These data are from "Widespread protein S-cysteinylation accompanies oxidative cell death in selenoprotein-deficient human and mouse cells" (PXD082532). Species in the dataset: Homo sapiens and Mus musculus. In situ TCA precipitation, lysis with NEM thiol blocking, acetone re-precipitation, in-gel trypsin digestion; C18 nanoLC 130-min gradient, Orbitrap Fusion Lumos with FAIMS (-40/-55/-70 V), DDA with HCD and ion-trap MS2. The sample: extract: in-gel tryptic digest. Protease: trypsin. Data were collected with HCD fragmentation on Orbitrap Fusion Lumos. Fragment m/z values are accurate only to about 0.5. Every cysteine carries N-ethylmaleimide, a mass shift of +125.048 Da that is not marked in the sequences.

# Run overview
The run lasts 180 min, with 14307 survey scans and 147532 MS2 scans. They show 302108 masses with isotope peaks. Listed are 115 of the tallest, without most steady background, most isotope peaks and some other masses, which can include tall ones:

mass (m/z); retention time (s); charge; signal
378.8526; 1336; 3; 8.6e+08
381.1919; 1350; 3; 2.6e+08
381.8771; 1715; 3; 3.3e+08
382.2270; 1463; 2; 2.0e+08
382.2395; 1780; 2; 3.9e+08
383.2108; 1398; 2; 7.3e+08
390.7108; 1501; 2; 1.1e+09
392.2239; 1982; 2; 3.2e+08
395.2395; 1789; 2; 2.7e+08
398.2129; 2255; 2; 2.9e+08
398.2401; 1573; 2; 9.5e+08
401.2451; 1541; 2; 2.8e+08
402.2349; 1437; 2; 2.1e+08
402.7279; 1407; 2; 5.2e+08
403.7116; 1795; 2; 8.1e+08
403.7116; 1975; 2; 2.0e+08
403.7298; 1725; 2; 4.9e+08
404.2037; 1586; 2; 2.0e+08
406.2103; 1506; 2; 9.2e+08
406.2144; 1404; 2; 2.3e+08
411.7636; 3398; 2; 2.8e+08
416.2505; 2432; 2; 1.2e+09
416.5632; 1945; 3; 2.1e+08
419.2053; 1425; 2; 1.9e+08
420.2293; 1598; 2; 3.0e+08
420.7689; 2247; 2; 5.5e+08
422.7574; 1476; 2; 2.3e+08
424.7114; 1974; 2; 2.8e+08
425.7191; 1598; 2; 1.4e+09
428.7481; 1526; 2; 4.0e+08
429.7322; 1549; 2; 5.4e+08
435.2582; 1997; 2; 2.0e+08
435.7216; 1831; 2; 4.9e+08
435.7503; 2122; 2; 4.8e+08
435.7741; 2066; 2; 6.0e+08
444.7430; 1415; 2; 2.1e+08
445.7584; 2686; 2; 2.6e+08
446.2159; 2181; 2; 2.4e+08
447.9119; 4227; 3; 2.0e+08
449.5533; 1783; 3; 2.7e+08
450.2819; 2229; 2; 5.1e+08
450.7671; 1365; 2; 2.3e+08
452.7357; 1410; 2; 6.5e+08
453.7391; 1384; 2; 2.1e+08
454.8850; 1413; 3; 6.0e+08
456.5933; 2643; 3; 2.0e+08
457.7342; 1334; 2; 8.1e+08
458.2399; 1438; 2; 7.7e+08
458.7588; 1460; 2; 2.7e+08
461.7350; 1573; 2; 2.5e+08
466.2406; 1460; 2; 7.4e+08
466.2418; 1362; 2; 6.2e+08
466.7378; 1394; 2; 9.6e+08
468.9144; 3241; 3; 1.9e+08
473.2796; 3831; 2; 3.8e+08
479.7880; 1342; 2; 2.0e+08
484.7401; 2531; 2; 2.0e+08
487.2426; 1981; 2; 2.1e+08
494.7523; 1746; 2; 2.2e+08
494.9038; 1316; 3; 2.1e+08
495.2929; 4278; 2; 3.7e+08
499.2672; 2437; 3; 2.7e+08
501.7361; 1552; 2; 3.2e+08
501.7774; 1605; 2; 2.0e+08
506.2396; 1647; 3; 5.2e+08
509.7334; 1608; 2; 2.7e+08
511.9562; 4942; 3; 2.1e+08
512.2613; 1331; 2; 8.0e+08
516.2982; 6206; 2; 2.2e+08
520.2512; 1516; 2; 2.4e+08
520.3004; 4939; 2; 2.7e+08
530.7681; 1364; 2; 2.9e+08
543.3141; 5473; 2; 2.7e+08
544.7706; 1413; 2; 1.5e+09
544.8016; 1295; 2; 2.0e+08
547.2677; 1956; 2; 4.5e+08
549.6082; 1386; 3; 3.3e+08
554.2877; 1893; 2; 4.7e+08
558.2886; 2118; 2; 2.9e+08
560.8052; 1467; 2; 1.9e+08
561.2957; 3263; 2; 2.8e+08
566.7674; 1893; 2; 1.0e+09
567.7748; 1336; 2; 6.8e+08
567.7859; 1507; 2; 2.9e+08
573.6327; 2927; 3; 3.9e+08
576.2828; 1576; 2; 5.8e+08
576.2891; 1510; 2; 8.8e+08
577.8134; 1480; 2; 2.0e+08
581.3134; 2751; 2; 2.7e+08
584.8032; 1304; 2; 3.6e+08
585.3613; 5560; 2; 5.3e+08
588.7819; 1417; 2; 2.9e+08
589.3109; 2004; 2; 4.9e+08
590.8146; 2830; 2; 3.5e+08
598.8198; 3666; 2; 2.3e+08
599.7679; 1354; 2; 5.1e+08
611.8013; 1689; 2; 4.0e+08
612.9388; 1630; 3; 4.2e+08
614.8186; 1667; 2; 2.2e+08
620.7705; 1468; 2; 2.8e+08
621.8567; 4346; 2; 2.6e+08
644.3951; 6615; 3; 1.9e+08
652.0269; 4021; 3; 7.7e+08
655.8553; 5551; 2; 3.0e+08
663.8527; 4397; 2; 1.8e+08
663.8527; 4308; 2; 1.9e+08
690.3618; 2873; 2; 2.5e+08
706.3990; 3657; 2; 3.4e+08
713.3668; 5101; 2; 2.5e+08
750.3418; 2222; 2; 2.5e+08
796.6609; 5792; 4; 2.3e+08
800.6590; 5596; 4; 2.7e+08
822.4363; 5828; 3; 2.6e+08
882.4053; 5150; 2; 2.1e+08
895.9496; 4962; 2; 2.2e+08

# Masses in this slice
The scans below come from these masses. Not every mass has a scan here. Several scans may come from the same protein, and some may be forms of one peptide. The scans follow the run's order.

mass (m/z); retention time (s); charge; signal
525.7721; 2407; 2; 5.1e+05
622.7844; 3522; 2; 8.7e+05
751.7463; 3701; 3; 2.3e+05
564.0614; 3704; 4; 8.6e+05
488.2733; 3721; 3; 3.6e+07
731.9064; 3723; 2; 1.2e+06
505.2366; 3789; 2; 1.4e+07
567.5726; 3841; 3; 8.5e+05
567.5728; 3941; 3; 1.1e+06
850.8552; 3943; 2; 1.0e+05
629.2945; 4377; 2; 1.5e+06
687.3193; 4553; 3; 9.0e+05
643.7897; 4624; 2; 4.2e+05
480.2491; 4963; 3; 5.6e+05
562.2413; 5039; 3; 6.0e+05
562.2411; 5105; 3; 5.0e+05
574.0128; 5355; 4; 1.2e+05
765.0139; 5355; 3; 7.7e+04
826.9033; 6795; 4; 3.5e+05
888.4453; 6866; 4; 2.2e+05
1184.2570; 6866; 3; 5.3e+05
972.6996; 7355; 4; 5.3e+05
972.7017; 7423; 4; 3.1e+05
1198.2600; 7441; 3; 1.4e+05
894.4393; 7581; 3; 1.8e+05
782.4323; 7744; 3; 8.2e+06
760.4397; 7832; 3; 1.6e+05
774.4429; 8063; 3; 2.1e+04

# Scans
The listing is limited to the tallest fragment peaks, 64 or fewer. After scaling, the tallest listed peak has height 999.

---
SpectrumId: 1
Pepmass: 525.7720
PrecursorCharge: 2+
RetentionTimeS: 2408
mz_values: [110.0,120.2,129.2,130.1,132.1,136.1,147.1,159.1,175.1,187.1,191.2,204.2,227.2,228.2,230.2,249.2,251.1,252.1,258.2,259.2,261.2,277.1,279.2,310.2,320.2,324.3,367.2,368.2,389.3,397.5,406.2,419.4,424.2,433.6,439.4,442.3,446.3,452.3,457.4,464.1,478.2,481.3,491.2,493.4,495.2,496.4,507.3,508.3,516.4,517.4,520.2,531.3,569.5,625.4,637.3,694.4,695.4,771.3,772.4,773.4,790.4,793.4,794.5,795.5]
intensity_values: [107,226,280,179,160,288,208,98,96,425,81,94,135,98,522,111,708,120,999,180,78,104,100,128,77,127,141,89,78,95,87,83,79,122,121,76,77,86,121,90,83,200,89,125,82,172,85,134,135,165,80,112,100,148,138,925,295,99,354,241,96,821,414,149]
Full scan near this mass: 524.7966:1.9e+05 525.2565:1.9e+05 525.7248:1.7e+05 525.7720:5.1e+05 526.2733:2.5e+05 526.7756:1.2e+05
Peaks accounted for:
* 147.1 = y(1)
* 310.2 = y(2)
* 424.2 = y(3)
* 481.3 = y(4)
* 637.3 = y(6)
* 694.4 = y(7)
* 793.4 = y(8)
* 258.2 = b(2)
* 129.2 = y(1)-H2O
* 406.2 = y(3)-H2O
* 230.2 = a(2)
* 136.1 = immonium Y
* 159.1 = immonium W
* 695.4 = y(7) isotope
* 794.5 = y(8) isotope
Best candidate: AWVGGVGNYK
Posterior probability: 95%

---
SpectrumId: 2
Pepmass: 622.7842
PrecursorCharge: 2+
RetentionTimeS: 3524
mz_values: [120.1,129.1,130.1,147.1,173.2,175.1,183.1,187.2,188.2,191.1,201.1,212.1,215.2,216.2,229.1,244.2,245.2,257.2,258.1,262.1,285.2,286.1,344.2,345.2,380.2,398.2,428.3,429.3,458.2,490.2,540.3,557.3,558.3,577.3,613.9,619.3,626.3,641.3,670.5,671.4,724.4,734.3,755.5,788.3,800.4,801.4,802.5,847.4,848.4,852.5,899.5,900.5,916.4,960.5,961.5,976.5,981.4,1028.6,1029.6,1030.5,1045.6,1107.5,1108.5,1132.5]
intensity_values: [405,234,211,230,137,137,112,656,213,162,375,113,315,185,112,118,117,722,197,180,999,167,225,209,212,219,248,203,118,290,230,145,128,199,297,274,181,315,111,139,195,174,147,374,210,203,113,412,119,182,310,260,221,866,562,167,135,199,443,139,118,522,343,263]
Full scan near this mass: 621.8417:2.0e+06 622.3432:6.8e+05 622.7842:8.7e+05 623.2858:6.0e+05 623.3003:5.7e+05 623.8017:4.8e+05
Peaks accounted for:
* 147.1 = y(1)
* 262.1 = y(2)
* 490.2 = y(3)
* 619.3 = y(4)
* 734.3 = y(5)
* 847.4 = y(6)
* 960.5 = y(7)
* 1107.5 = y(8)
* 285.2 = b(2)
* 398.2 = b(3)
* 626.3 = b(5)
* 755.5 = b(6)
* 129.1 = y(1)-H2O
* 244.2 = y(2)-H2O
* 380.2 = b(3)-H2O
* 257.2 = a(2)
* 613.9 = p-H2O²⁺
* 120.1 = immonium F
* 848.4 = y(6) isotope
* 961.5 = y(7) isotope
* 1108.5 = y(8) isotope
Best candidate: HFILDECDK
Posterior probability: 99%

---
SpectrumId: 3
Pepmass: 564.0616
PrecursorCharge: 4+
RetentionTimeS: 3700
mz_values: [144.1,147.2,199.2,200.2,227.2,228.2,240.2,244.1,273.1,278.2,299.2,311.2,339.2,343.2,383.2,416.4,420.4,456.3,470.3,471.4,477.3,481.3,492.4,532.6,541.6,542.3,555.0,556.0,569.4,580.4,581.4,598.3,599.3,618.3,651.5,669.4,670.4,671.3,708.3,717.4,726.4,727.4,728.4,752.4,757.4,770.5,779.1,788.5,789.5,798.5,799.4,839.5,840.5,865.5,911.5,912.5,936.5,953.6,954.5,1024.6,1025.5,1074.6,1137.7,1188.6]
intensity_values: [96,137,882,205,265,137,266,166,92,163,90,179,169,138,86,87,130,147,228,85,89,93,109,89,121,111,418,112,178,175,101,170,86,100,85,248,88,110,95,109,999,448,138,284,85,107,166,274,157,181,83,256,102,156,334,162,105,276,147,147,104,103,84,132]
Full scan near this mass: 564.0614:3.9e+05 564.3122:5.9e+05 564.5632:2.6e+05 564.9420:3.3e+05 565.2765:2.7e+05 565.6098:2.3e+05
Peaks accounted for:
* 147.2 = y(1)
* 383.2 = y(3)
* 470.3 = y(4)
* 598.3 = y(5)
* 669.4 = y(6)
* 726.4 = y(7)
* 839.5 = y(8)
* 420.4 = y(8)²⁺
* 953.6 = y(9)
* 477.3 = y(9)²⁺
* 779.1 = y(14)²⁺
* 227.2 = b(2)
* 1024.6 = b(9)
* 1137.7 = b(10)
* 580.4 = y(5)-H2O
* 199.2 = a(2)
* 569.4 = b(5) or b(10)²⁺
* 471.4 = y(4) isotope
* 599.3 = y(5) isotope
* 670.4 = y(6) isotope
* 727.4 = y(7) isotope
* 840.5 = y(8) isotope
* 954.5 = y(9) isotope
* 1025.5 = b(9) isotope
Best candidate: IINEVKPTEIYNLGAQSHVK
Posterior probability: 99%

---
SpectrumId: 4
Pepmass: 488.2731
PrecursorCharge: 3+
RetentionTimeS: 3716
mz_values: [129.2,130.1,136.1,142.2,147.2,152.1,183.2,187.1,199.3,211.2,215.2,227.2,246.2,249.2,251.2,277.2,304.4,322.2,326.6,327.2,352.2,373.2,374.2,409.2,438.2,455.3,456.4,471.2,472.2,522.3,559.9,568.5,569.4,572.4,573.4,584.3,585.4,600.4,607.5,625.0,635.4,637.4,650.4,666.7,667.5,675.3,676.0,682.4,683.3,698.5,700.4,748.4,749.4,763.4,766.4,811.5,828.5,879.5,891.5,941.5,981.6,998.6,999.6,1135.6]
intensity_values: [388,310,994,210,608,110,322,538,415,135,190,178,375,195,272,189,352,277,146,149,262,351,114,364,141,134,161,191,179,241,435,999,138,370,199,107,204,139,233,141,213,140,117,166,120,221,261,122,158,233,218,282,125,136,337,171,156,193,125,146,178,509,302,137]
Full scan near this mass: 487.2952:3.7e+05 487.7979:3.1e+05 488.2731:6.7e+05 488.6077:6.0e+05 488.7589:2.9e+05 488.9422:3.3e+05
Peaks accounted for:
* 147.2 = y(1)
* 246.2 = y(2)
* 409.2 = y(3)
* 572.4 = y(4)
* 700.4 = y(5)
* 828.5 = y(6)
* 941.5 = y(7)
* 471.2 = y(7)²⁺
* 998.6 = y(8)
* 1135.6 = y(9)
* 568.5 = y(9)²⁺
* 625.0 = y(10)²⁺
* 675.3 = y(11)²⁺
* 215.2 = b(2)
* 522.3 = b(5)
* 635.4 = b(6)
* 763.4 = b(7)
* 891.5 = b(8)
* 129.2 = y(1)-H2O
* 682.4 = y(5)-H2O
* 811.5 = y(6)-NH3
* 981.6 = y(8)-NH3
* 600.4 = b(10)-H2O²⁺
* 187.1 = a(2)
* 136.1 = immonium Y
* 999.6 = y(8) isotope
Best candidate: LTLHGLQQYYVK
Posterior probability: 99%

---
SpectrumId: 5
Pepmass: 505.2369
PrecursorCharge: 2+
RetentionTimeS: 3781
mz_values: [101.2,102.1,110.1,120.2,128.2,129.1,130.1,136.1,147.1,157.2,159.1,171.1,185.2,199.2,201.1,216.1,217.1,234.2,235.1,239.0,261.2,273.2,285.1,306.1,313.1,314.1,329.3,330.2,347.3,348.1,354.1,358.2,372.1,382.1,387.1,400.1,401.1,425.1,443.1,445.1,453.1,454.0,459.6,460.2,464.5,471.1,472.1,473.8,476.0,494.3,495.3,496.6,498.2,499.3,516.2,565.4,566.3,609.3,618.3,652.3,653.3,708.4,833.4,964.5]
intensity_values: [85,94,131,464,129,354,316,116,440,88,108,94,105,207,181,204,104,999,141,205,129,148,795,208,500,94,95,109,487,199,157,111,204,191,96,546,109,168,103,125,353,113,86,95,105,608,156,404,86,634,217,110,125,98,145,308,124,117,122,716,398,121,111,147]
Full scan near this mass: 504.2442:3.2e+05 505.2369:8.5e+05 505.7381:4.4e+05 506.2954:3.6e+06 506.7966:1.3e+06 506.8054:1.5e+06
Peaks accounted for:
* 147.1 = y(1)
* 234.2 = y(2)
* 347.3 = y(3)
* 494.3 = y(4)
* 565.4 = y(5)
* 652.3 = y(6)
* 358.2 = b(2)
* 445.1 = b(3)
* 516.2 = b(4)
* 129.1 = y(1)-H2O
* 216.1 = y(2)-H2O
* 498.2 = b(4)-H2O
* 201.1 = a(1)
* 330.2 = a(2) or y(3)-NH3
* 120.2 = immonium F
* 495.3 = y(4) isotope
* 566.3 = y(5) isotope
* 653.3 = y(6) isotope
Best candidate: CESAFLSK
Posterior probability: 99%

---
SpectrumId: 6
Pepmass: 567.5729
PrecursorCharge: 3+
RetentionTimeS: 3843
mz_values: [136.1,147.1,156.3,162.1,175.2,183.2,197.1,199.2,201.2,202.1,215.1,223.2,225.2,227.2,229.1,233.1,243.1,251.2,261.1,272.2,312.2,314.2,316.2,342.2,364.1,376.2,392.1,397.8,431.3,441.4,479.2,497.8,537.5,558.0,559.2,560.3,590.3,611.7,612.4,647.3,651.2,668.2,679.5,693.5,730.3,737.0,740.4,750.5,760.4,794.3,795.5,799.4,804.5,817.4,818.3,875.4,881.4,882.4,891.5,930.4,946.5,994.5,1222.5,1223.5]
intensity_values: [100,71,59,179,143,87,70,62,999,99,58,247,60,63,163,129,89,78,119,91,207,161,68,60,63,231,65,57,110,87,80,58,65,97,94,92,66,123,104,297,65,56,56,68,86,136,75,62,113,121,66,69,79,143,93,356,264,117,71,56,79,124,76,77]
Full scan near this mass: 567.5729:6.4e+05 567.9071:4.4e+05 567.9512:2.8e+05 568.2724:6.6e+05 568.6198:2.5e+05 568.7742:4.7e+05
Peaks accounted for:
* 175.2 = y(1)
* 312.2 = y(2)
* 590.3 = y(4)
* 794.3 = y(6)
* 397.8 = y(6)²⁺
* 881.4 = y(7)
* 441.4 = y(7)²⁺
* 994.5 = y(8)
* 497.8 = y(8)²⁺
* 1222.5 = y(9)
* 611.7 = y(9)²⁺
* 693.5 = y(10)²⁺
* 737.0 = y(11)²⁺
* 229.1 = b(2)
* 316.2 = b(3)
* 479.2 = b(4)
* 946.5 = b(8)-H2O
* 201.2 = a(2)
* 136.1 = immonium Y
* 795.5 = y(6) isotope
* 882.4 = y(7) isotope
Best candidate: DLSYCLSGM(ox)YDHR
Posterior probability: 99%

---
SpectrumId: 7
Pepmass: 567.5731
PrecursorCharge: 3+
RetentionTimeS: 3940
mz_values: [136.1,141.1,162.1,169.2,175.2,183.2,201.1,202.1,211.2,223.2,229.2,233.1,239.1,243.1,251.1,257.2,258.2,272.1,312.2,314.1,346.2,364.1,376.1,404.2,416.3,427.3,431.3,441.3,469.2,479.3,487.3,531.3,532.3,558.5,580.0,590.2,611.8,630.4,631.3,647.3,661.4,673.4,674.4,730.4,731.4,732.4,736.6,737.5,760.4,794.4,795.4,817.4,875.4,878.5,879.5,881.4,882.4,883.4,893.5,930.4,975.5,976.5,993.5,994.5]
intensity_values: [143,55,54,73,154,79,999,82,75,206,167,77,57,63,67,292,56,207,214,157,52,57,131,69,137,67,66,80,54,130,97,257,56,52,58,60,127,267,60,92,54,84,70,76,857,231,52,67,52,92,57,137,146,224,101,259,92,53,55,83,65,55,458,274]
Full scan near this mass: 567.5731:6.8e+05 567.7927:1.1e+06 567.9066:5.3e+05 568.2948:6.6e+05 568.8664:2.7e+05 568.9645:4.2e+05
Same precursor as scan 6, but 2 min later. The peaks in common include scan 6's b(4), y(1), y(2), y(4), y(6), y(7), y(7)²⁺ and y(9)²⁺.
Peaks accounted for:
* 175.2 = y(1)
* 312.2 = y(2)
* 427.3 = y(3)
* 590.2 = y(4)
* 794.4 = y(6)
* 881.4 = y(7)
* 441.3 = y(7)²⁺
* 611.8 = y(9)²⁺
* 229.2 = b(2)
* 479.3 = b(4)
* 211.2 = b(2)-H2O
* 201.1 = a(2)
* 136.1 = immonium Y
* 795.4 = y(6) isotope
* 882.4 = y(7) isotope
Best candidate: DLSYCLSGM(ox)YDHR
Posterior probability: 99%

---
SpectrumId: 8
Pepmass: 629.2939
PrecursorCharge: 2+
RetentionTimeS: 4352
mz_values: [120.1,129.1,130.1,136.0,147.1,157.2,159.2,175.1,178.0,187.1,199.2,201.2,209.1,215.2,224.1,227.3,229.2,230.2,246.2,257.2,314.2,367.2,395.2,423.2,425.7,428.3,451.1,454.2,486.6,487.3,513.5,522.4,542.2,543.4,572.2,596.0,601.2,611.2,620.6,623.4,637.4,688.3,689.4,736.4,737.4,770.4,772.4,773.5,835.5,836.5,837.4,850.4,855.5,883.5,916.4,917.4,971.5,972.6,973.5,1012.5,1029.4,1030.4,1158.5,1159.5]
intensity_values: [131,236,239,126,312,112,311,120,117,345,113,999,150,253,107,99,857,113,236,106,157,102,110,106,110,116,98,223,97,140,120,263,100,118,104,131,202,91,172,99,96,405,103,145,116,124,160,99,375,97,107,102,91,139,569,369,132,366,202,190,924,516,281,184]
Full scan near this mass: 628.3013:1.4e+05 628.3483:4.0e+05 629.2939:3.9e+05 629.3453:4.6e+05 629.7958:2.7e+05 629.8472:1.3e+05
Peaks accounted for:
* 147.1 = y(1)
* 367.2 = y(3)
* 454.2 = y(4)
* 601.2 = y(5)
* 688.3 = y(6)
* 916.4 = y(7)
* 1029.4 = y(8)
* 1158.5 = y(9)
* 229.2 = b(2)
* 129.1 = y(1)-H2O
* 130.1 = y(1)-NH3
* 201.2 = a(2)
* 314.2 = a(3)
* 542.2 = a(4)
* 620.6 = p-H2O²⁺
* 120.1 = immonium F
* 136.0 = immonium Y
* 689.4 = y(6) isotope
* 917.4 = y(7) isotope
* 1030.4 = y(8) isotope
* 1159.5 = y(9) isotope
Best candidate: VELCSFSGYK
Posterior probability: 99%

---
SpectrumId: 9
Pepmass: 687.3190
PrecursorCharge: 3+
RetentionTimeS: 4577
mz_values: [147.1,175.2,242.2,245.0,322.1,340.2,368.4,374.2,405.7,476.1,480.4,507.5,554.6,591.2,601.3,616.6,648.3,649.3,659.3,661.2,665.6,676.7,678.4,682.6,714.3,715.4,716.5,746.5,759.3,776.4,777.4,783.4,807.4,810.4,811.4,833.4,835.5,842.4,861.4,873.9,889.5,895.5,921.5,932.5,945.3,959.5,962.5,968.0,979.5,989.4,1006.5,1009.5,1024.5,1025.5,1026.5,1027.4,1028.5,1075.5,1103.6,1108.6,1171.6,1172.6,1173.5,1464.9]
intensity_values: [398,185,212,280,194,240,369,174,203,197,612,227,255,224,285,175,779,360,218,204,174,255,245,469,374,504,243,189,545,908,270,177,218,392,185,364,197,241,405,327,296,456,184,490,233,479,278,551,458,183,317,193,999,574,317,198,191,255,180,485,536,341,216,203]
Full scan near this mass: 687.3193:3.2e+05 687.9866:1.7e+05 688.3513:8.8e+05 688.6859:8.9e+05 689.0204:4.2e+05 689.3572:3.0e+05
Peaks accounted for:
* 147.1 = y(1)
* 476.1 = y(3)
* 591.2 = y(4)
* 648.3 = y(5)
* 776.4 = y(6)
* 889.5 = y(7)
* 242.2 = b(3)²⁺
* 810.4 = b(6)
* 405.7 = b(6)²⁺
* 1024.5 = b(8)
* 1171.6 = b(9)
* 759.3 = y(6)-NH3
* 1006.5 = b(8)-H2O
* 649.3 = y(5) isotope
* 777.4 = y(6) isotope
* 811.4 = b(6) isotope
* 1025.5 = b(8) isotope
* 1172.6 = b(9) isotope
Best candidate: YYRPTEVDFLQGDCTK
Posterior probability: 99%

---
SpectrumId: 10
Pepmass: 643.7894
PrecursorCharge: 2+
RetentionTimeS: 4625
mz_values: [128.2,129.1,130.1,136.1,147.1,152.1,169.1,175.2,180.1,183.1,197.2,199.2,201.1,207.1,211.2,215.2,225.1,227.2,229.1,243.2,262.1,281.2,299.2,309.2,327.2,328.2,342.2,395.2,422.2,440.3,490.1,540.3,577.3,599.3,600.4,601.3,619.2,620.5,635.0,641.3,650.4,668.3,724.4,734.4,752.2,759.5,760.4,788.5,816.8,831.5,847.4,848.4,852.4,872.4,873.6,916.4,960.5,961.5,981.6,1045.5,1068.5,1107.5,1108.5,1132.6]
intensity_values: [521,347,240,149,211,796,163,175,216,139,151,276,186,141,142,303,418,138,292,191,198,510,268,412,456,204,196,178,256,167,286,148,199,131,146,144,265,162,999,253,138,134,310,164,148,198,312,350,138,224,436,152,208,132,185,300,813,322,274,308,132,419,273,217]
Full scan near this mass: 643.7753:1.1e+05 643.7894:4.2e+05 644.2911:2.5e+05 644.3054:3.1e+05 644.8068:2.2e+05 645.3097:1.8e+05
Relative to scan 2, this peptide measures about 42.01 Da heavier. Shared peaks include that scan's y(1), y(2), y(3), y(4), y(5), y(6), y(7) and y(8). Moved by the same mass: that scan's b(2) to 327.2, b(3) to 440.3, b(5) to 668.3.
Peaks accounted for:
* 147.1 = y(1)
* 262.1 = y(2)
* 490.1 = y(3)
* 619.2 = y(4)
* 734.4 = y(5)
* 847.4 = y(6)
* 960.5 = y(7)
* 1107.5 = y(8)
* 180.1 = b(1)
* 327.2 = b(2)
* 440.3 = b(3)
* 668.3 = b(5)
* 309.2 = b(2)-H2O
* 422.2 = b(3)-H2O
* 650.4 = b(5)-H2O
* 152.1 = a(1)
* 299.2 = a(2)
* 635.0 = p-H2O²⁺
* 848.4 = y(6) isotope
* 961.5 = y(7) isotope
* 1108.5 = y(8) isotope
Best candidate: (ac)-HFILDECDK
Posterior probability: 85%

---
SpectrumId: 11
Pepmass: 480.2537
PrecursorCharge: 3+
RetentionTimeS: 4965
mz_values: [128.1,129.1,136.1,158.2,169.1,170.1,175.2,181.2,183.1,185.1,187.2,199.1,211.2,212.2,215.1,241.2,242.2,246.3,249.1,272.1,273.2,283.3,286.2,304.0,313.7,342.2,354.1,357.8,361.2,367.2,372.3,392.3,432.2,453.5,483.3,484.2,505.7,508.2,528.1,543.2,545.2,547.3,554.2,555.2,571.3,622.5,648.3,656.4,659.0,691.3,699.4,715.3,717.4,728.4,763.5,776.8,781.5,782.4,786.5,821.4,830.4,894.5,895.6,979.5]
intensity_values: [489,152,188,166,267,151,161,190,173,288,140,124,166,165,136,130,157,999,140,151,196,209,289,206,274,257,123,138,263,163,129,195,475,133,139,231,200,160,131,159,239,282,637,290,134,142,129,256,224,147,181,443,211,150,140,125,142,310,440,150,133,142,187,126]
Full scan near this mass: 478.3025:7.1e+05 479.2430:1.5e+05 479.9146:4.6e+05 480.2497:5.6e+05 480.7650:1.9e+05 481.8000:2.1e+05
Peaks accounted for:
* 175.2 = y(1)
* 246.3 = y(2)
* 361.2 = y(3)
* 181.2 = y(3)²⁺
* 432.2 = y(4)
* 545.2 = y(5)
* 715.3 = y(7)
* 786.5 = y(8)
* 483.3 = b(4)
* 242.2 = b(4)²⁺
* 554.2 = b(5)
* 781.5 = b(8)
* 894.5 = b(9)
* 555.2 = b(5) isotope
Best candidate: (ac)-HVGM(ox)AVAGLLADAR
Posterior probability: 85%

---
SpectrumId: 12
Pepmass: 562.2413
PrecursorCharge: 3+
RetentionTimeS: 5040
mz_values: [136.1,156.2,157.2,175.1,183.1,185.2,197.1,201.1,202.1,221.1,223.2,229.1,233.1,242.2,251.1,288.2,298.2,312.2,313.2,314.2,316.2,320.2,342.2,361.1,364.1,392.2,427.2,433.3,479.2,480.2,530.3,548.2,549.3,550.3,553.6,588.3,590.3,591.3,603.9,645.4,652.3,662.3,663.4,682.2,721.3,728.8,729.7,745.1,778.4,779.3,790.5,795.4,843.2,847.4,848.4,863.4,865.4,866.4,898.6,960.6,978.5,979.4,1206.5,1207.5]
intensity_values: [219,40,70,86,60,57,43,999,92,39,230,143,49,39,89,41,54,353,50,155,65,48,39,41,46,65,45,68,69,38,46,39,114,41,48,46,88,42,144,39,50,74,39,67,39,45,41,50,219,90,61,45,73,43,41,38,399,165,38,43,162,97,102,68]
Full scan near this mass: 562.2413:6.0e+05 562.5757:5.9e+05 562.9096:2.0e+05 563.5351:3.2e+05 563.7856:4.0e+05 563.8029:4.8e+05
Compared with scan 6, this peptide measures about 15.99 Da lighter. The peaks in common include scan 6's b(2), b(3), b(4), y(1), y(2) and y(4). Moved by the same mass, divided by the ion's charge: scan 6's y(6) to 778.4, y(7) to 865.4, y(7)²⁺ to 433.3, y(8) to 978.5, y(9) to 1206.5.
Peaks accounted for:
* 175.1 = y(1)
* 312.2 = y(2)
* 427.2 = y(3)
* 590.3 = y(4)
* 721.3 = y(5)
* 361.1 = y(5)²⁺
* 778.4 = y(6)
* 865.4 = y(7)
* 433.3 = y(7)²⁺
* 978.5 = y(8)
* 1206.5 = y(9)
* 603.9 = y(9)²⁺
* 728.8 = y(11)²⁺
* 229.1 = b(2)
* 316.2 = b(3)
* 479.2 = b(4)
* 548.2 = b(9)²⁺
* 298.2 = b(3)-H2O
* 201.1 = a(2)
* 288.2 = a(3)
* 136.1 = immonium Y
* 591.3 = y(4) isotope
* 779.3 = y(6) isotope
* 866.4 = y(7) isotope
* 979.4 = y(8) isotope
* 1207.5 = y(9) isotope
Best candidate: DLSYCLSGMYDHR
Posterior probability: 99%

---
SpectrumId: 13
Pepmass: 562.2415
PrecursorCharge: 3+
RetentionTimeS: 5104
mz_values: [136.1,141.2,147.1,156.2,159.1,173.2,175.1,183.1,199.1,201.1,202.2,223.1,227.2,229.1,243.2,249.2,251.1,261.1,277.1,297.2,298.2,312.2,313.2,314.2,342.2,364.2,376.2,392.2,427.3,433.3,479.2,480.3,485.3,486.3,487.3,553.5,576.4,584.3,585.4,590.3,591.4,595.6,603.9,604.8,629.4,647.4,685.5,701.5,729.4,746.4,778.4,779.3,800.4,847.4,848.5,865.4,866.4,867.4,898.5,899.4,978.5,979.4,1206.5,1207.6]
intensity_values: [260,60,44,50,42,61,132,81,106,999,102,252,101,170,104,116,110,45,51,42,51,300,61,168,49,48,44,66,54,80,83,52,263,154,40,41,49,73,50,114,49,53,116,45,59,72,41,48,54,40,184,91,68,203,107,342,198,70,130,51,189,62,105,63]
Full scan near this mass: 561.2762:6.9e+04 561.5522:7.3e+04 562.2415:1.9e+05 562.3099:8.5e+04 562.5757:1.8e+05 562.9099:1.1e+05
Same precursor as scan 12. Shared peaks include scan 12's y(3), y(4), y(6), y(7), y(7)²⁺, y(8), y(9) and y(9)²⁺.
Peaks accounted for:
* 175.1 = y(1)
* 312.2 = y(2)
* 427.3 = y(3)
* 590.3 = y(4)
* 778.4 = y(6)
* 865.4 = y(7)
* 433.3 = y(7)²⁺
* 978.5 = y(8)
* 1206.5 = y(9)
* 603.9 = y(9)²⁺
* 685.5 = y(10)²⁺
* 229.1 = b(2)
* 479.2 = b(4)
* 298.2 = b(3)-H2O
* 201.1 = a(2)
* 136.1 = immonium Y
* 591.4 = y(4) isotope
* 779.3 = y(6) isotope
* 866.4 = y(7) isotope
* 979.4 = y(8) isotope
* 1207.6 = y(9) isotope
Best candidate: DLSYCLSGMYDHR
Posterior probability: 99%

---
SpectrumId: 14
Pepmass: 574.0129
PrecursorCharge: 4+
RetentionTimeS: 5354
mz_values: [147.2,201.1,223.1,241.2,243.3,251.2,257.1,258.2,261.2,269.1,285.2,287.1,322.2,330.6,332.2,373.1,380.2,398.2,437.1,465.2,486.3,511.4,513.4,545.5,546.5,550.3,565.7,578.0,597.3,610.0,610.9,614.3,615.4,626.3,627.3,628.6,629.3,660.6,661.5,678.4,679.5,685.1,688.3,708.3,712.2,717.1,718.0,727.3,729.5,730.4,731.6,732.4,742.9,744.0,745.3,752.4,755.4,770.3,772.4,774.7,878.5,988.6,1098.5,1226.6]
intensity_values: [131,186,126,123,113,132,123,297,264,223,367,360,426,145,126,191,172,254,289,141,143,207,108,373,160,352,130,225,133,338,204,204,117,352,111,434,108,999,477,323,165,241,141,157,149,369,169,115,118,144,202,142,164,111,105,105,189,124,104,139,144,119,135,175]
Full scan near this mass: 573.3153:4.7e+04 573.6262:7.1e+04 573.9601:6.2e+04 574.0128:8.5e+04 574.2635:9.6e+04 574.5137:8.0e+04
Against scan 2, the neutral mass is about 1048.47 Da heavier. Shared peaks include scan 2's b(2), b(3), b(5) and b(6).
Peaks accounted for:
* 322.2 = y(2)
* 437.1 = y(3)
* 550.3 = y(4)
* 678.4 = y(5)
* 285.2 = b(2)
* 398.2 = b(3)
* 511.4 = b(4)
* 626.3 = b(5)
* 755.4 = b(6)
* 1098.5 = b(8)
* 1226.6 = b(9)
* 380.2 = b(3)-H2O
* 257.1 = a(2)
* 627.3 = b(5) isotope
* 679.5 = y(5) isotope
Best candidate: HFILDECDKM(ox)LEQLDM(ox)R
Posterior probability: 99%

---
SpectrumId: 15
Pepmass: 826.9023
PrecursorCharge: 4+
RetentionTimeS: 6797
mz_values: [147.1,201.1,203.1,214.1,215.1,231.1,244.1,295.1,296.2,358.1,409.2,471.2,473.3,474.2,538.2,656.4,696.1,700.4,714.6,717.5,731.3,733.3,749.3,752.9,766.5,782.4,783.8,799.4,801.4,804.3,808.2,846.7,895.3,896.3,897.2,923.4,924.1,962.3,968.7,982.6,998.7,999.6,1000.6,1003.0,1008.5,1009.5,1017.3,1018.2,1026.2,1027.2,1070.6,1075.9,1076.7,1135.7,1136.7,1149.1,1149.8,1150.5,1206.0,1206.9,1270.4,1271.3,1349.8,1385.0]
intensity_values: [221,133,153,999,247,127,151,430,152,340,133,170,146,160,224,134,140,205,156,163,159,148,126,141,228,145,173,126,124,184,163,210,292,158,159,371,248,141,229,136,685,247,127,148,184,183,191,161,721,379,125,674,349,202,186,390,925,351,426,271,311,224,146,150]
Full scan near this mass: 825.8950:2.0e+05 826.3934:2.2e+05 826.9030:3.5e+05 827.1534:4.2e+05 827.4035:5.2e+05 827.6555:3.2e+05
Against scan 4, this peptide measures about 1841.78 Da heavier. Shared peaks include that scan's y(1), y(3), y(5), y(7)²⁺, y(8) and y(9).
Peaks accounted for:
* 147.1 = y(1)
* 409.2 = y(3)
* 700.4 = y(5)
* 471.2 = y(7)²⁺
* 998.7 = y(8)
* 1135.7 = y(9)
* 1349.8 = y(11)
* 846.7 = y(14)²⁺
* 968.7 = y(16)²⁺
* 1026.2 = y(17)²⁺
* 1075.9 = y(18)²⁺
* 717.5 = y(18)³⁺
* 1149.1 = y(19)²⁺
* 1206.0 = y(20)²⁺
* 804.3 = y(20)³⁺
* 1270.4 = y(21)²⁺
* 923.4 = y(23)³⁺
* 295.1 = b(2)
* 538.2 = b(4)
* 895.3 = b(7)
* 1008.5 = b(8)
* 749.3 = b(6)-NH3
* 766.5 = y(19)³⁺ or b(6)
* 896.3 = b(7) isotope
* 999.6 = y(8) isotope
Best candidate: FM(ox)QDPMEIFVDDETKLTLHGLQQYYVK
Posterior probability: 98%

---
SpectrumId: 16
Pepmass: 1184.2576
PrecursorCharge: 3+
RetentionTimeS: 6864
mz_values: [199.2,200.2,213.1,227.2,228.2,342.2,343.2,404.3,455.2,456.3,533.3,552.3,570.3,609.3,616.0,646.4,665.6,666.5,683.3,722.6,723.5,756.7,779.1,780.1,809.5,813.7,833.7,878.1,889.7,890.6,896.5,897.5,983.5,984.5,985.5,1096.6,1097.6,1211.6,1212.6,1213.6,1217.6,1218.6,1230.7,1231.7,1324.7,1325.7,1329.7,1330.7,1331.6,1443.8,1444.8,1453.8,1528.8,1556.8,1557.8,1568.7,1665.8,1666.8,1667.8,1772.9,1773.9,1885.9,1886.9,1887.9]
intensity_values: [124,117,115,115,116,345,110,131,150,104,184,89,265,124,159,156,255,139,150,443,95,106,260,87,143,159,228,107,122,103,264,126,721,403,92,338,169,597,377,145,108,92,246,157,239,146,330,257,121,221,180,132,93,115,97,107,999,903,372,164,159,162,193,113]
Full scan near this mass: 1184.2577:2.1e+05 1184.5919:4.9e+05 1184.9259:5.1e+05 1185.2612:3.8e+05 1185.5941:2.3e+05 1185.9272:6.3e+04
Peaks accounted for:
* 404.3 = y(3)
* 533.3 = y(4)
* 646.4 = y(5)
* 809.5 = y(6)
* 896.5 = y(7)
* 983.5 = y(8)
* 1096.6 = y(9)
* 1211.6 = y(10)
* 1324.7 = y(11)
* 1453.8 = y(12)
* 1568.7 = y(13)
* 1665.8 = y(14)
* 833.7 = y(14)²⁺
* 227.2 = b(2)
* 683.3 = b(6)
* 342.2 = b(6)²⁺
* 1230.7 = b(10)
* 616.0 = b(10)²⁺
* 1329.7 = b(11)
* 665.6 = b(11)²⁺
* 1443.8 = b(12)
* 722.6 = b(12)²⁺
* 1556.8 = b(13)
* 779.1 = b(13)²⁺
* 1772.9 = b(15)
* 1885.9 = b(16)
* 878.1 = b(15)-H2O²⁺
* 199.2 = a(2)
* 897.5 = y(7) isotope
* 984.5 = y(8) isotope
* 1097.6 = y(9) isotope
* 1212.6 = y(10) isotope
* 1231.7 = b(10) isotope
* 1325.7 = y(11) isotope
* 1330.7 = b(11) isotope
* 1444.8 = b(12) isotope
* 1557.8 = b(13) isotope
* 1666.8 = y(14) isotope
* 1773.9 = b(15) isotope
* 1886.9 = b(16) isotope
Best candidate: ILNDVQDRFEVNISELPDEIDISSYIEQTR
Posterior probability: 99%

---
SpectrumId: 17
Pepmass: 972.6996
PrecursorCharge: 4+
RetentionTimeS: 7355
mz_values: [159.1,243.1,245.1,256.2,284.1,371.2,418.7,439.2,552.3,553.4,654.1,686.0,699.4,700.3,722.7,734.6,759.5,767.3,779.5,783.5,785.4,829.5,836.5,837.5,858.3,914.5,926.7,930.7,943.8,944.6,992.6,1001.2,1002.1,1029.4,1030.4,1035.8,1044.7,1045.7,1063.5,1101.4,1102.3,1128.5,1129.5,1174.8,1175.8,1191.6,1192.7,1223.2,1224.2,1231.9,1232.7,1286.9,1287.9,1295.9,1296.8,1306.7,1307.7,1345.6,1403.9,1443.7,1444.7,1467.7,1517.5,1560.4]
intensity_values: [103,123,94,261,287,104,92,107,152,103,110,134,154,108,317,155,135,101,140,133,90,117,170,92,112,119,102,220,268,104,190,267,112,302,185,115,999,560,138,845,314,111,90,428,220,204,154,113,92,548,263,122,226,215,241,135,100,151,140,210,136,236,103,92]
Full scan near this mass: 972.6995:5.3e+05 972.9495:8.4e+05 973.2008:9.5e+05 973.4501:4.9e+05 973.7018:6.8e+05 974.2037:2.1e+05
Peaks accounted for:
* 439.2 = y(3)
* 552.3 = y(4)
* 699.4 = y(5)
* 836.5 = y(6)
* 992.6 = y(8)
* 1063.5 = y(9)
* 1191.6 = y(11)
* 1306.7 = y(12)
* 654.1 = y(12)²⁺
* 1443.7 = y(13)
* 722.7 = y(13)²⁺
* 829.5 = y(15)²⁺
* 943.8 = y(16)²⁺
* 1001.2 = y(17)²⁺
* 1044.7 = y(18)²⁺
* 1101.4 = y(19)²⁺
* 734.6 = y(19)³⁺
* 1174.8 = y(20)²⁺
* 783.5 = y(20)³⁺
* 1231.9 = y(21)²⁺
* 1295.9 = y(22)²⁺
* 1345.6 = y(23)²⁺
* 1560.4 = y(27)²⁺
* 1286.9 = y(22)-H2O²⁺
* 159.1 = immonium W
* 837.5 = y(6) isotope
* 1192.7 = y(11) isotope
* 1307.7 = y(12) isotope
* 1444.7 = y(13) isotope
Best candidate: GLPWSCSVEDVQNFLSDCTIHDGAAGVHFIYTR
Posterior probability: 99%

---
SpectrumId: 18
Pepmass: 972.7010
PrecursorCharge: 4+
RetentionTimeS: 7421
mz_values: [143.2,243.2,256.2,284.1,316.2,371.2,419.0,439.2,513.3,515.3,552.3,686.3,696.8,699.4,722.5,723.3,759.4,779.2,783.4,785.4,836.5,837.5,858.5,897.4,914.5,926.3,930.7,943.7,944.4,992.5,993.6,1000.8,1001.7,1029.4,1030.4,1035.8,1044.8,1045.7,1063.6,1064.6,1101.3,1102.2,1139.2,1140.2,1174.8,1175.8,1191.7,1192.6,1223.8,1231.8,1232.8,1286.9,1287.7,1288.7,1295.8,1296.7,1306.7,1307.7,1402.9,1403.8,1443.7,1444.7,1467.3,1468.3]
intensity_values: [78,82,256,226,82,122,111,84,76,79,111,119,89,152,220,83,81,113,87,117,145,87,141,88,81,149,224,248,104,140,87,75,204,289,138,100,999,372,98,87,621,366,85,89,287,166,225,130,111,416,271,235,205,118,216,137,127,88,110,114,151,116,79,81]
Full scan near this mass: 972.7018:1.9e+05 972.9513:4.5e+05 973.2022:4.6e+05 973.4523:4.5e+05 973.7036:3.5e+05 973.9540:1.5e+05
The same precursor as scan 17. The peaks in common include that scan's y(16)²⁺, y(17)²⁺, y(18)²⁺, y(19)²⁺, y(20)²⁺, y(20)³⁺, y(21)²⁺ and y(22)²⁺.
Peaks accounted for:
* 439.2 = y(3)
* 552.3 = y(4)
* 699.4 = y(5)
* 836.5 = y(6)
* 419.0 = y(6)²⁺
* 992.5 = y(8)
* 1063.6 = y(9)
* 1191.7 = y(11)
* 1306.7 = y(12)
* 1443.7 = y(13)
* 722.5 = y(13)²⁺
* 779.2 = y(14)²⁺
* 943.7 = y(16)²⁺
* 1000.8 = y(17)²⁺
* 1044.8 = y(18)²⁺
* 696.8 = y(18)³⁺
* 1101.3 = y(19)²⁺
* 1174.8 = y(20)²⁺
* 783.4 = y(20)³⁺
* 1231.8 = y(21)²⁺
* 1295.8 = y(22)²⁺
* 897.4 = y(23)³⁺
* 1402.9 = y(24)²⁺
* 1467.3 = y(25)²⁺
* 944.4 = b(16)²⁺
* 1468.3 = b(26)-H2O²⁺
* 143.2 = a(2)
* 513.3 = a(5)
* 837.5 = y(6) isotope
* 993.6 = y(8) isotope
* 1192.6 = y(11) isotope
* 1307.7 = y(12) isotope
* 1444.7 = y(13) isotope
Best candidate: GLPWSCSVEDVQNFLSDCTIHDGAAGVHFIYTR
Posterior probability: 99%

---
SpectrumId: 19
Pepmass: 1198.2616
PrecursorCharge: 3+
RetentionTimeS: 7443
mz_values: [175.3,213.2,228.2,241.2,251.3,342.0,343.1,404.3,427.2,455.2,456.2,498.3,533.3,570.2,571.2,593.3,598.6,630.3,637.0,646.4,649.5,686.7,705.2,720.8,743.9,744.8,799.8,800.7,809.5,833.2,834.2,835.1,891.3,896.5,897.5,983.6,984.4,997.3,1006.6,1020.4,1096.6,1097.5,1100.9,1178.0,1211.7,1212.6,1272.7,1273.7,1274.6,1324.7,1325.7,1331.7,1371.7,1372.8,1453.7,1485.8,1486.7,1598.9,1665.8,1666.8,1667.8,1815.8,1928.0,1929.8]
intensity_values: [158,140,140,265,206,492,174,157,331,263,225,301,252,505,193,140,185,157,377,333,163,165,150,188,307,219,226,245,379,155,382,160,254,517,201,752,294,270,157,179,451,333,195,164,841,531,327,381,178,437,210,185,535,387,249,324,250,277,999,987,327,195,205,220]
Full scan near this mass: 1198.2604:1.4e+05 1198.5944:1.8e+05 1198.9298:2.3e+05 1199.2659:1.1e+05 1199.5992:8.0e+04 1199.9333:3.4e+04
Peaks accounted for: nothing assigned
Best candidate: unidentified

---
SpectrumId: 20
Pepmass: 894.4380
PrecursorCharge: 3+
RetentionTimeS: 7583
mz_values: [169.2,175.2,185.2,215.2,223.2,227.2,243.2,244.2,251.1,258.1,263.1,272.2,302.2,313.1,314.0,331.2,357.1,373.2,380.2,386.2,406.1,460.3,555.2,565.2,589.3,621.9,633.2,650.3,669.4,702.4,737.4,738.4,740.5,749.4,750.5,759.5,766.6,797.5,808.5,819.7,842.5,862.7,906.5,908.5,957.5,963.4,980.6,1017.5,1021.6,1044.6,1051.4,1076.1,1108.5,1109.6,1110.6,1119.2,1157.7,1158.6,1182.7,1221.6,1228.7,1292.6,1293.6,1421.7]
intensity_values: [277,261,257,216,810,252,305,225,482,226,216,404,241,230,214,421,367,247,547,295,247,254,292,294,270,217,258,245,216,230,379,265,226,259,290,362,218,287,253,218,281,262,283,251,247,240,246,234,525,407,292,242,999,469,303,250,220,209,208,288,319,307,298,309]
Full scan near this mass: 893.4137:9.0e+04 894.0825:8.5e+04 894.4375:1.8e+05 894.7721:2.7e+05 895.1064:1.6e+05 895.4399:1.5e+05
Peaks accounted for:
* 175.2 = y(1)
* 331.2 = y(3)
* 460.3 = y(4)
* 589.3 = y(5)
* 702.4 = y(6)
* 759.5 = y(7)
* 1021.6 = y(9)
* 1108.5 = y(10)
* 1221.6 = y(11)
* 1292.6 = y(12)
* 1421.7 = y(13)
* 251.1 = b(2)
* 380.2 = b(3)
* 621.9 = b(13)-H2O²⁺
* 223.2 = a(2)
* 906.5 = y(8) or b(9)
* 1109.6 = y(10) isotope
* 1293.6 = y(12) isotope
Best candidate: SYELAGGDLAGLLEALSDM(ox)GLEEGVR
Posterior probability: 99%

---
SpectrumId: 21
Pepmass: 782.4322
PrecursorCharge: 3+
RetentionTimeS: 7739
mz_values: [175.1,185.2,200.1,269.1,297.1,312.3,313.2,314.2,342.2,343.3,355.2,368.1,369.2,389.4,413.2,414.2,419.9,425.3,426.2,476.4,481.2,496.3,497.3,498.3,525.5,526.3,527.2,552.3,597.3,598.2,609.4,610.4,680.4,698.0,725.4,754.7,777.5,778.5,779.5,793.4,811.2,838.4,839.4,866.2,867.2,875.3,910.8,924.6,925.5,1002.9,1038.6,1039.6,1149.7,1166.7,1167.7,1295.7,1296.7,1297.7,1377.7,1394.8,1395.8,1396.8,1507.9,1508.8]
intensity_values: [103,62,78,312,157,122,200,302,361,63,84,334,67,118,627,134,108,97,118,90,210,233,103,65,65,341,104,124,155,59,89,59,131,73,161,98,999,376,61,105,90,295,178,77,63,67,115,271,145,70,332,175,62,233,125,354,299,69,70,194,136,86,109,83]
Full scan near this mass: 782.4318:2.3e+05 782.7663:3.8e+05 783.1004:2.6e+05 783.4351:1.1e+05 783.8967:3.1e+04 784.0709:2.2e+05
Peaks accounted for:
* 175.1 = y(1)
* 312.3 = y(2)
* 425.3 = y(3)
* 496.3 = y(4)
* 609.4 = y(5)
* 680.4 = y(6)
* 777.5 = y(7)
* 389.4 = y(7)²⁺
* 924.6 = y(8)
* 1038.6 = y(9)
* 1166.7 = y(10)
* 1295.7 = y(11)
* 1394.8 = y(12)
* 698.0 = y(12)²⁺
* 1507.9 = y(13)
* 754.7 = y(13)²⁺
* 811.2 = y(14)²⁺
* 875.3 = y(15)²⁺
* 910.8 = y(16)²⁺
* 1002.9 = y(18)²⁺
* 342.2 = b(2)
* 413.2 = b(3)
* 526.3 = b(4)
* 597.3 = b(5)
* 725.4 = b(6)
* 838.4 = b(7)
* 419.9 = b(7)²⁺
* 476.4 = b(8)²⁺
* 1149.7 = y(10)-NH3
* 1377.7 = y(12)-NH3
* 866.2 = y(15)-H2O²⁺
* 314.2 = a(2)
* 414.2 = b(3) isotope
* 497.3 = y(4) isotope
* 527.2 = b(4) isotope
* 598.2 = b(5) isotope
* 778.5 = y(7) isotope
* 839.4 = b(7) isotope
* 1039.6 = y(9) isotope
* 1167.7 = y(10) isotope
* 1296.7 = y(11) isotope
* 1395.8 = y(12) isotope
* 1508.8 = y(13) isotope
Best candidate: CIALAQLLVEQNFPAIAIHR
Posterior probability: 99%

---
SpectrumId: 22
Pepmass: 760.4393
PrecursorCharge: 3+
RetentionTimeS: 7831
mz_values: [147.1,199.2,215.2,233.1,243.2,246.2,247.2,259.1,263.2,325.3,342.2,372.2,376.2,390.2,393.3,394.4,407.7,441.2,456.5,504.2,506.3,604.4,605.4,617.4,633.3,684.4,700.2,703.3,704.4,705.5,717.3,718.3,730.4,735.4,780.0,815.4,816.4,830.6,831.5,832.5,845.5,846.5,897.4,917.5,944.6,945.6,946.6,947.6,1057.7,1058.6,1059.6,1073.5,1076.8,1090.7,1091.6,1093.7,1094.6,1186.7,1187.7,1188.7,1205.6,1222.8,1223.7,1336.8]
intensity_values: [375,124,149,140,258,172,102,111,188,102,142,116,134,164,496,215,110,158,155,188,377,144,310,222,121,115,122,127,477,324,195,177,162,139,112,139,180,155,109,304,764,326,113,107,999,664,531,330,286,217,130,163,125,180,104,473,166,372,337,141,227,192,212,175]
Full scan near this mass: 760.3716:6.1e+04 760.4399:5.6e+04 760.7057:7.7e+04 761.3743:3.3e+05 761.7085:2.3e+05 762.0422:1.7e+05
Peaks accounted for:
* 147.1 = y(1)
* 246.2 = y(2)
* 393.3 = y(3)
* 506.3 = y(4)
* 605.4 = y(5)
* 704.4 = y(6)
* 832.5 = y(7)
* 946.6 = y(8)
* 1093.7 = y(9)
* 1222.8 = y(10)
* 504.2 = b(4)
* 617.4 = b(5)
* 730.4 = b(6)
* 845.5 = b(7)
* 944.6 = b(8)
* 1057.7 = b(9)
* 1186.7 = b(10)
* 376.2 = y(3)-NH3
* 1205.6 = y(10)-NH3
* 372.2 = b(3)-NH3
* 846.5 = b(7) isotope
* 945.6 = b(8) isotope
* 947.6 = y(8) isotope
* 1058.6 = b(9) isotope
* 1094.6 = y(9) isotope
* 1187.7 = b(10) isotope
Best candidate: KLFDLLDVLEFNQVVIFVK
Posterior probability: 99%

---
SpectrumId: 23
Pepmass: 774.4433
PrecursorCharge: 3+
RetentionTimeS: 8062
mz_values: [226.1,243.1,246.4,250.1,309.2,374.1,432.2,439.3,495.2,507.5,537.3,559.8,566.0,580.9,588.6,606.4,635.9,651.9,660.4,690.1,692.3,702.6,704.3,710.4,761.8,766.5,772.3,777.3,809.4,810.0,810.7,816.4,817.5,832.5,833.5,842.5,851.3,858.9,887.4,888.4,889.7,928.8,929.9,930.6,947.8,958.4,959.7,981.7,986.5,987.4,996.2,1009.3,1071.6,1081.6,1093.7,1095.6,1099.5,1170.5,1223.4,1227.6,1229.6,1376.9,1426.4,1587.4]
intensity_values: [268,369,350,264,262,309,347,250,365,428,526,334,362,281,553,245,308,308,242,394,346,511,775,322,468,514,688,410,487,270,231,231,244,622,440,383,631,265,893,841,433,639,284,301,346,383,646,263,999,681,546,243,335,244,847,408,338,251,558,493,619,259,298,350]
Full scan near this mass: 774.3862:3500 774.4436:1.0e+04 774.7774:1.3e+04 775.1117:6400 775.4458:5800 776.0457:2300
Relative to scan 22, this peptide measures about 42.01 Da heavier. Shared peaks include that scan's y(6), y(7) and y(9). Moved by the same mass: that scan's b(6) to 772.3, b(7) to 887.4, b(8) to 986.5, b(9) to 1099.5.
Peaks accounted for:
* 704.3 = y(6)
* 832.5 = y(7)
* 1093.7 = y(9)
* 772.3 = b(6)
* 887.4 = b(7)
* 986.5 = b(8)
* 1099.5 = b(9)
* 809.4 = b(13)²⁺
* 858.9 = b(14)²⁺
* 1081.6 = b(9)-H2O
* 987.4 = b(8) isotope
Best candidate: (ac)-KLFDLLDVLEFNQVVIFVK
Posterior probability: 75%

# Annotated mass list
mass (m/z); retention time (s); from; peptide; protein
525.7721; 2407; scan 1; AWVGGVGNYK; BCAT2
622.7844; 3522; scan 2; HFILDECDK; DDX39B
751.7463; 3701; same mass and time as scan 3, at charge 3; IINEVKPTEIYNLGAQSHVK; GMDS
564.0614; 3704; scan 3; IINEVKPTEIYNLGAQSHVK; GMDS
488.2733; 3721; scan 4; LTLHGLQQYYVK; DDX39B (or a close relative)
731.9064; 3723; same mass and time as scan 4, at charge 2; LTLHGLQQYYVK; DDX39B (or a close relative)
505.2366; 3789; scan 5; CESAFLSK; RPL24
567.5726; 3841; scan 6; DLSYCLSGM(ox)YDHR; HNRNPF
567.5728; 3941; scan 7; DLSYCLSGM(ox)YDHR; HNRNPF
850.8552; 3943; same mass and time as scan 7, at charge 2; DLSYCLSGM(ox)YDHR; HNRNPF
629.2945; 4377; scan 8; VELCSFSGYK; RPL24
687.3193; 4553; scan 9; YYRPTEVDFLQGDCTK; GMDS
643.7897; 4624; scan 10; (ac)-HFILDECDK; DDX39B
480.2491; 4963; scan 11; (ac)-HVGM(ox)AVAGLLADAR; PSMA3
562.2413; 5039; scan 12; DLSYCLSGMYDHR; HNRNPF
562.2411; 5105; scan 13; DLSYCLSGMYDHR; HNRNPF
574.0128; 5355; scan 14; HFILDECDKM(ox)LEQLDM(ox)R; DDX39B
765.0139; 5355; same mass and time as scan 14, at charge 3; HFILDECDKM(ox)LEQLDM(ox)R; DDX39B
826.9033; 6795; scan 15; FM(ox)QDPMEIFVDDETKLTLHGLQQYYVK; DDX39B
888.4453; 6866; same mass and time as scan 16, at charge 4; ILNDVQDRFEVNISELPDEIDISSYIEQTR; DDX39B
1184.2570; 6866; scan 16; ILNDVQDRFEVNISELPDEIDISSYIEQTR; DDX39B
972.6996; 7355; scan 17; GLPWSCSVEDVQNFLSDCTIHDGAAGVHFIYTR; HNRNPF
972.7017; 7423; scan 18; GLPWSCSVEDVQNFLSDCTIHDGAAGVHFIYTR; HNRNPF
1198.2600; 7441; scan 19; unlabelled; -
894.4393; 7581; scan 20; SYELAGGDLAGLLEALSDM(ox)GLEEGVR; NFKB2
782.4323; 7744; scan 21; CIALAQLLVEQNFPAIAIHR; DDX39B
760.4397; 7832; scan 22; KLFDLLDVLEFNQVVIFVK; DDX39B (or a close relative)
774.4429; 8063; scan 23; (ac)-KLFDLLDVLEFNQVVIFVK (uncertain); DDX39B (or a close relative), if the peptide is right

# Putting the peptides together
- Scans 2, 4, 10, 14, 15, 16, 21 and 22: 7 peptides of Spliceosome RNA helicase DDX39B (DDX39B, Q13838, Homo sapiens). These scans cover residues 192-208, 242-268, 277-295, 300-319 and 399-428 of its 428 residues. 2 of the peptides could also come from a close relative. Scan 23 may belong here too.
- Scans 3 and 9: 2 peptides of GDP-mannose 4,6 dehydratase (GMDS, O60547, Homo sapiens). These scans cover residues 96-115 and 323-338 of its 372 residues.
- Scans 5 and 8: 2 peptides of Large ribosomal subunit protein eL24 (RPL24, P83731, Homo sapiens). These scans cover residues 3-12 and 36-43 of its 157 residues.
- Scans 6, 7, 12, 13, 17 and 18: 2 peptides of Heterogeneous nuclear ribonucleoprotein F (HNRNPF, P52597, Homo sapiens). These scans cover residues 17-49 and 263-275 of its 415 residues.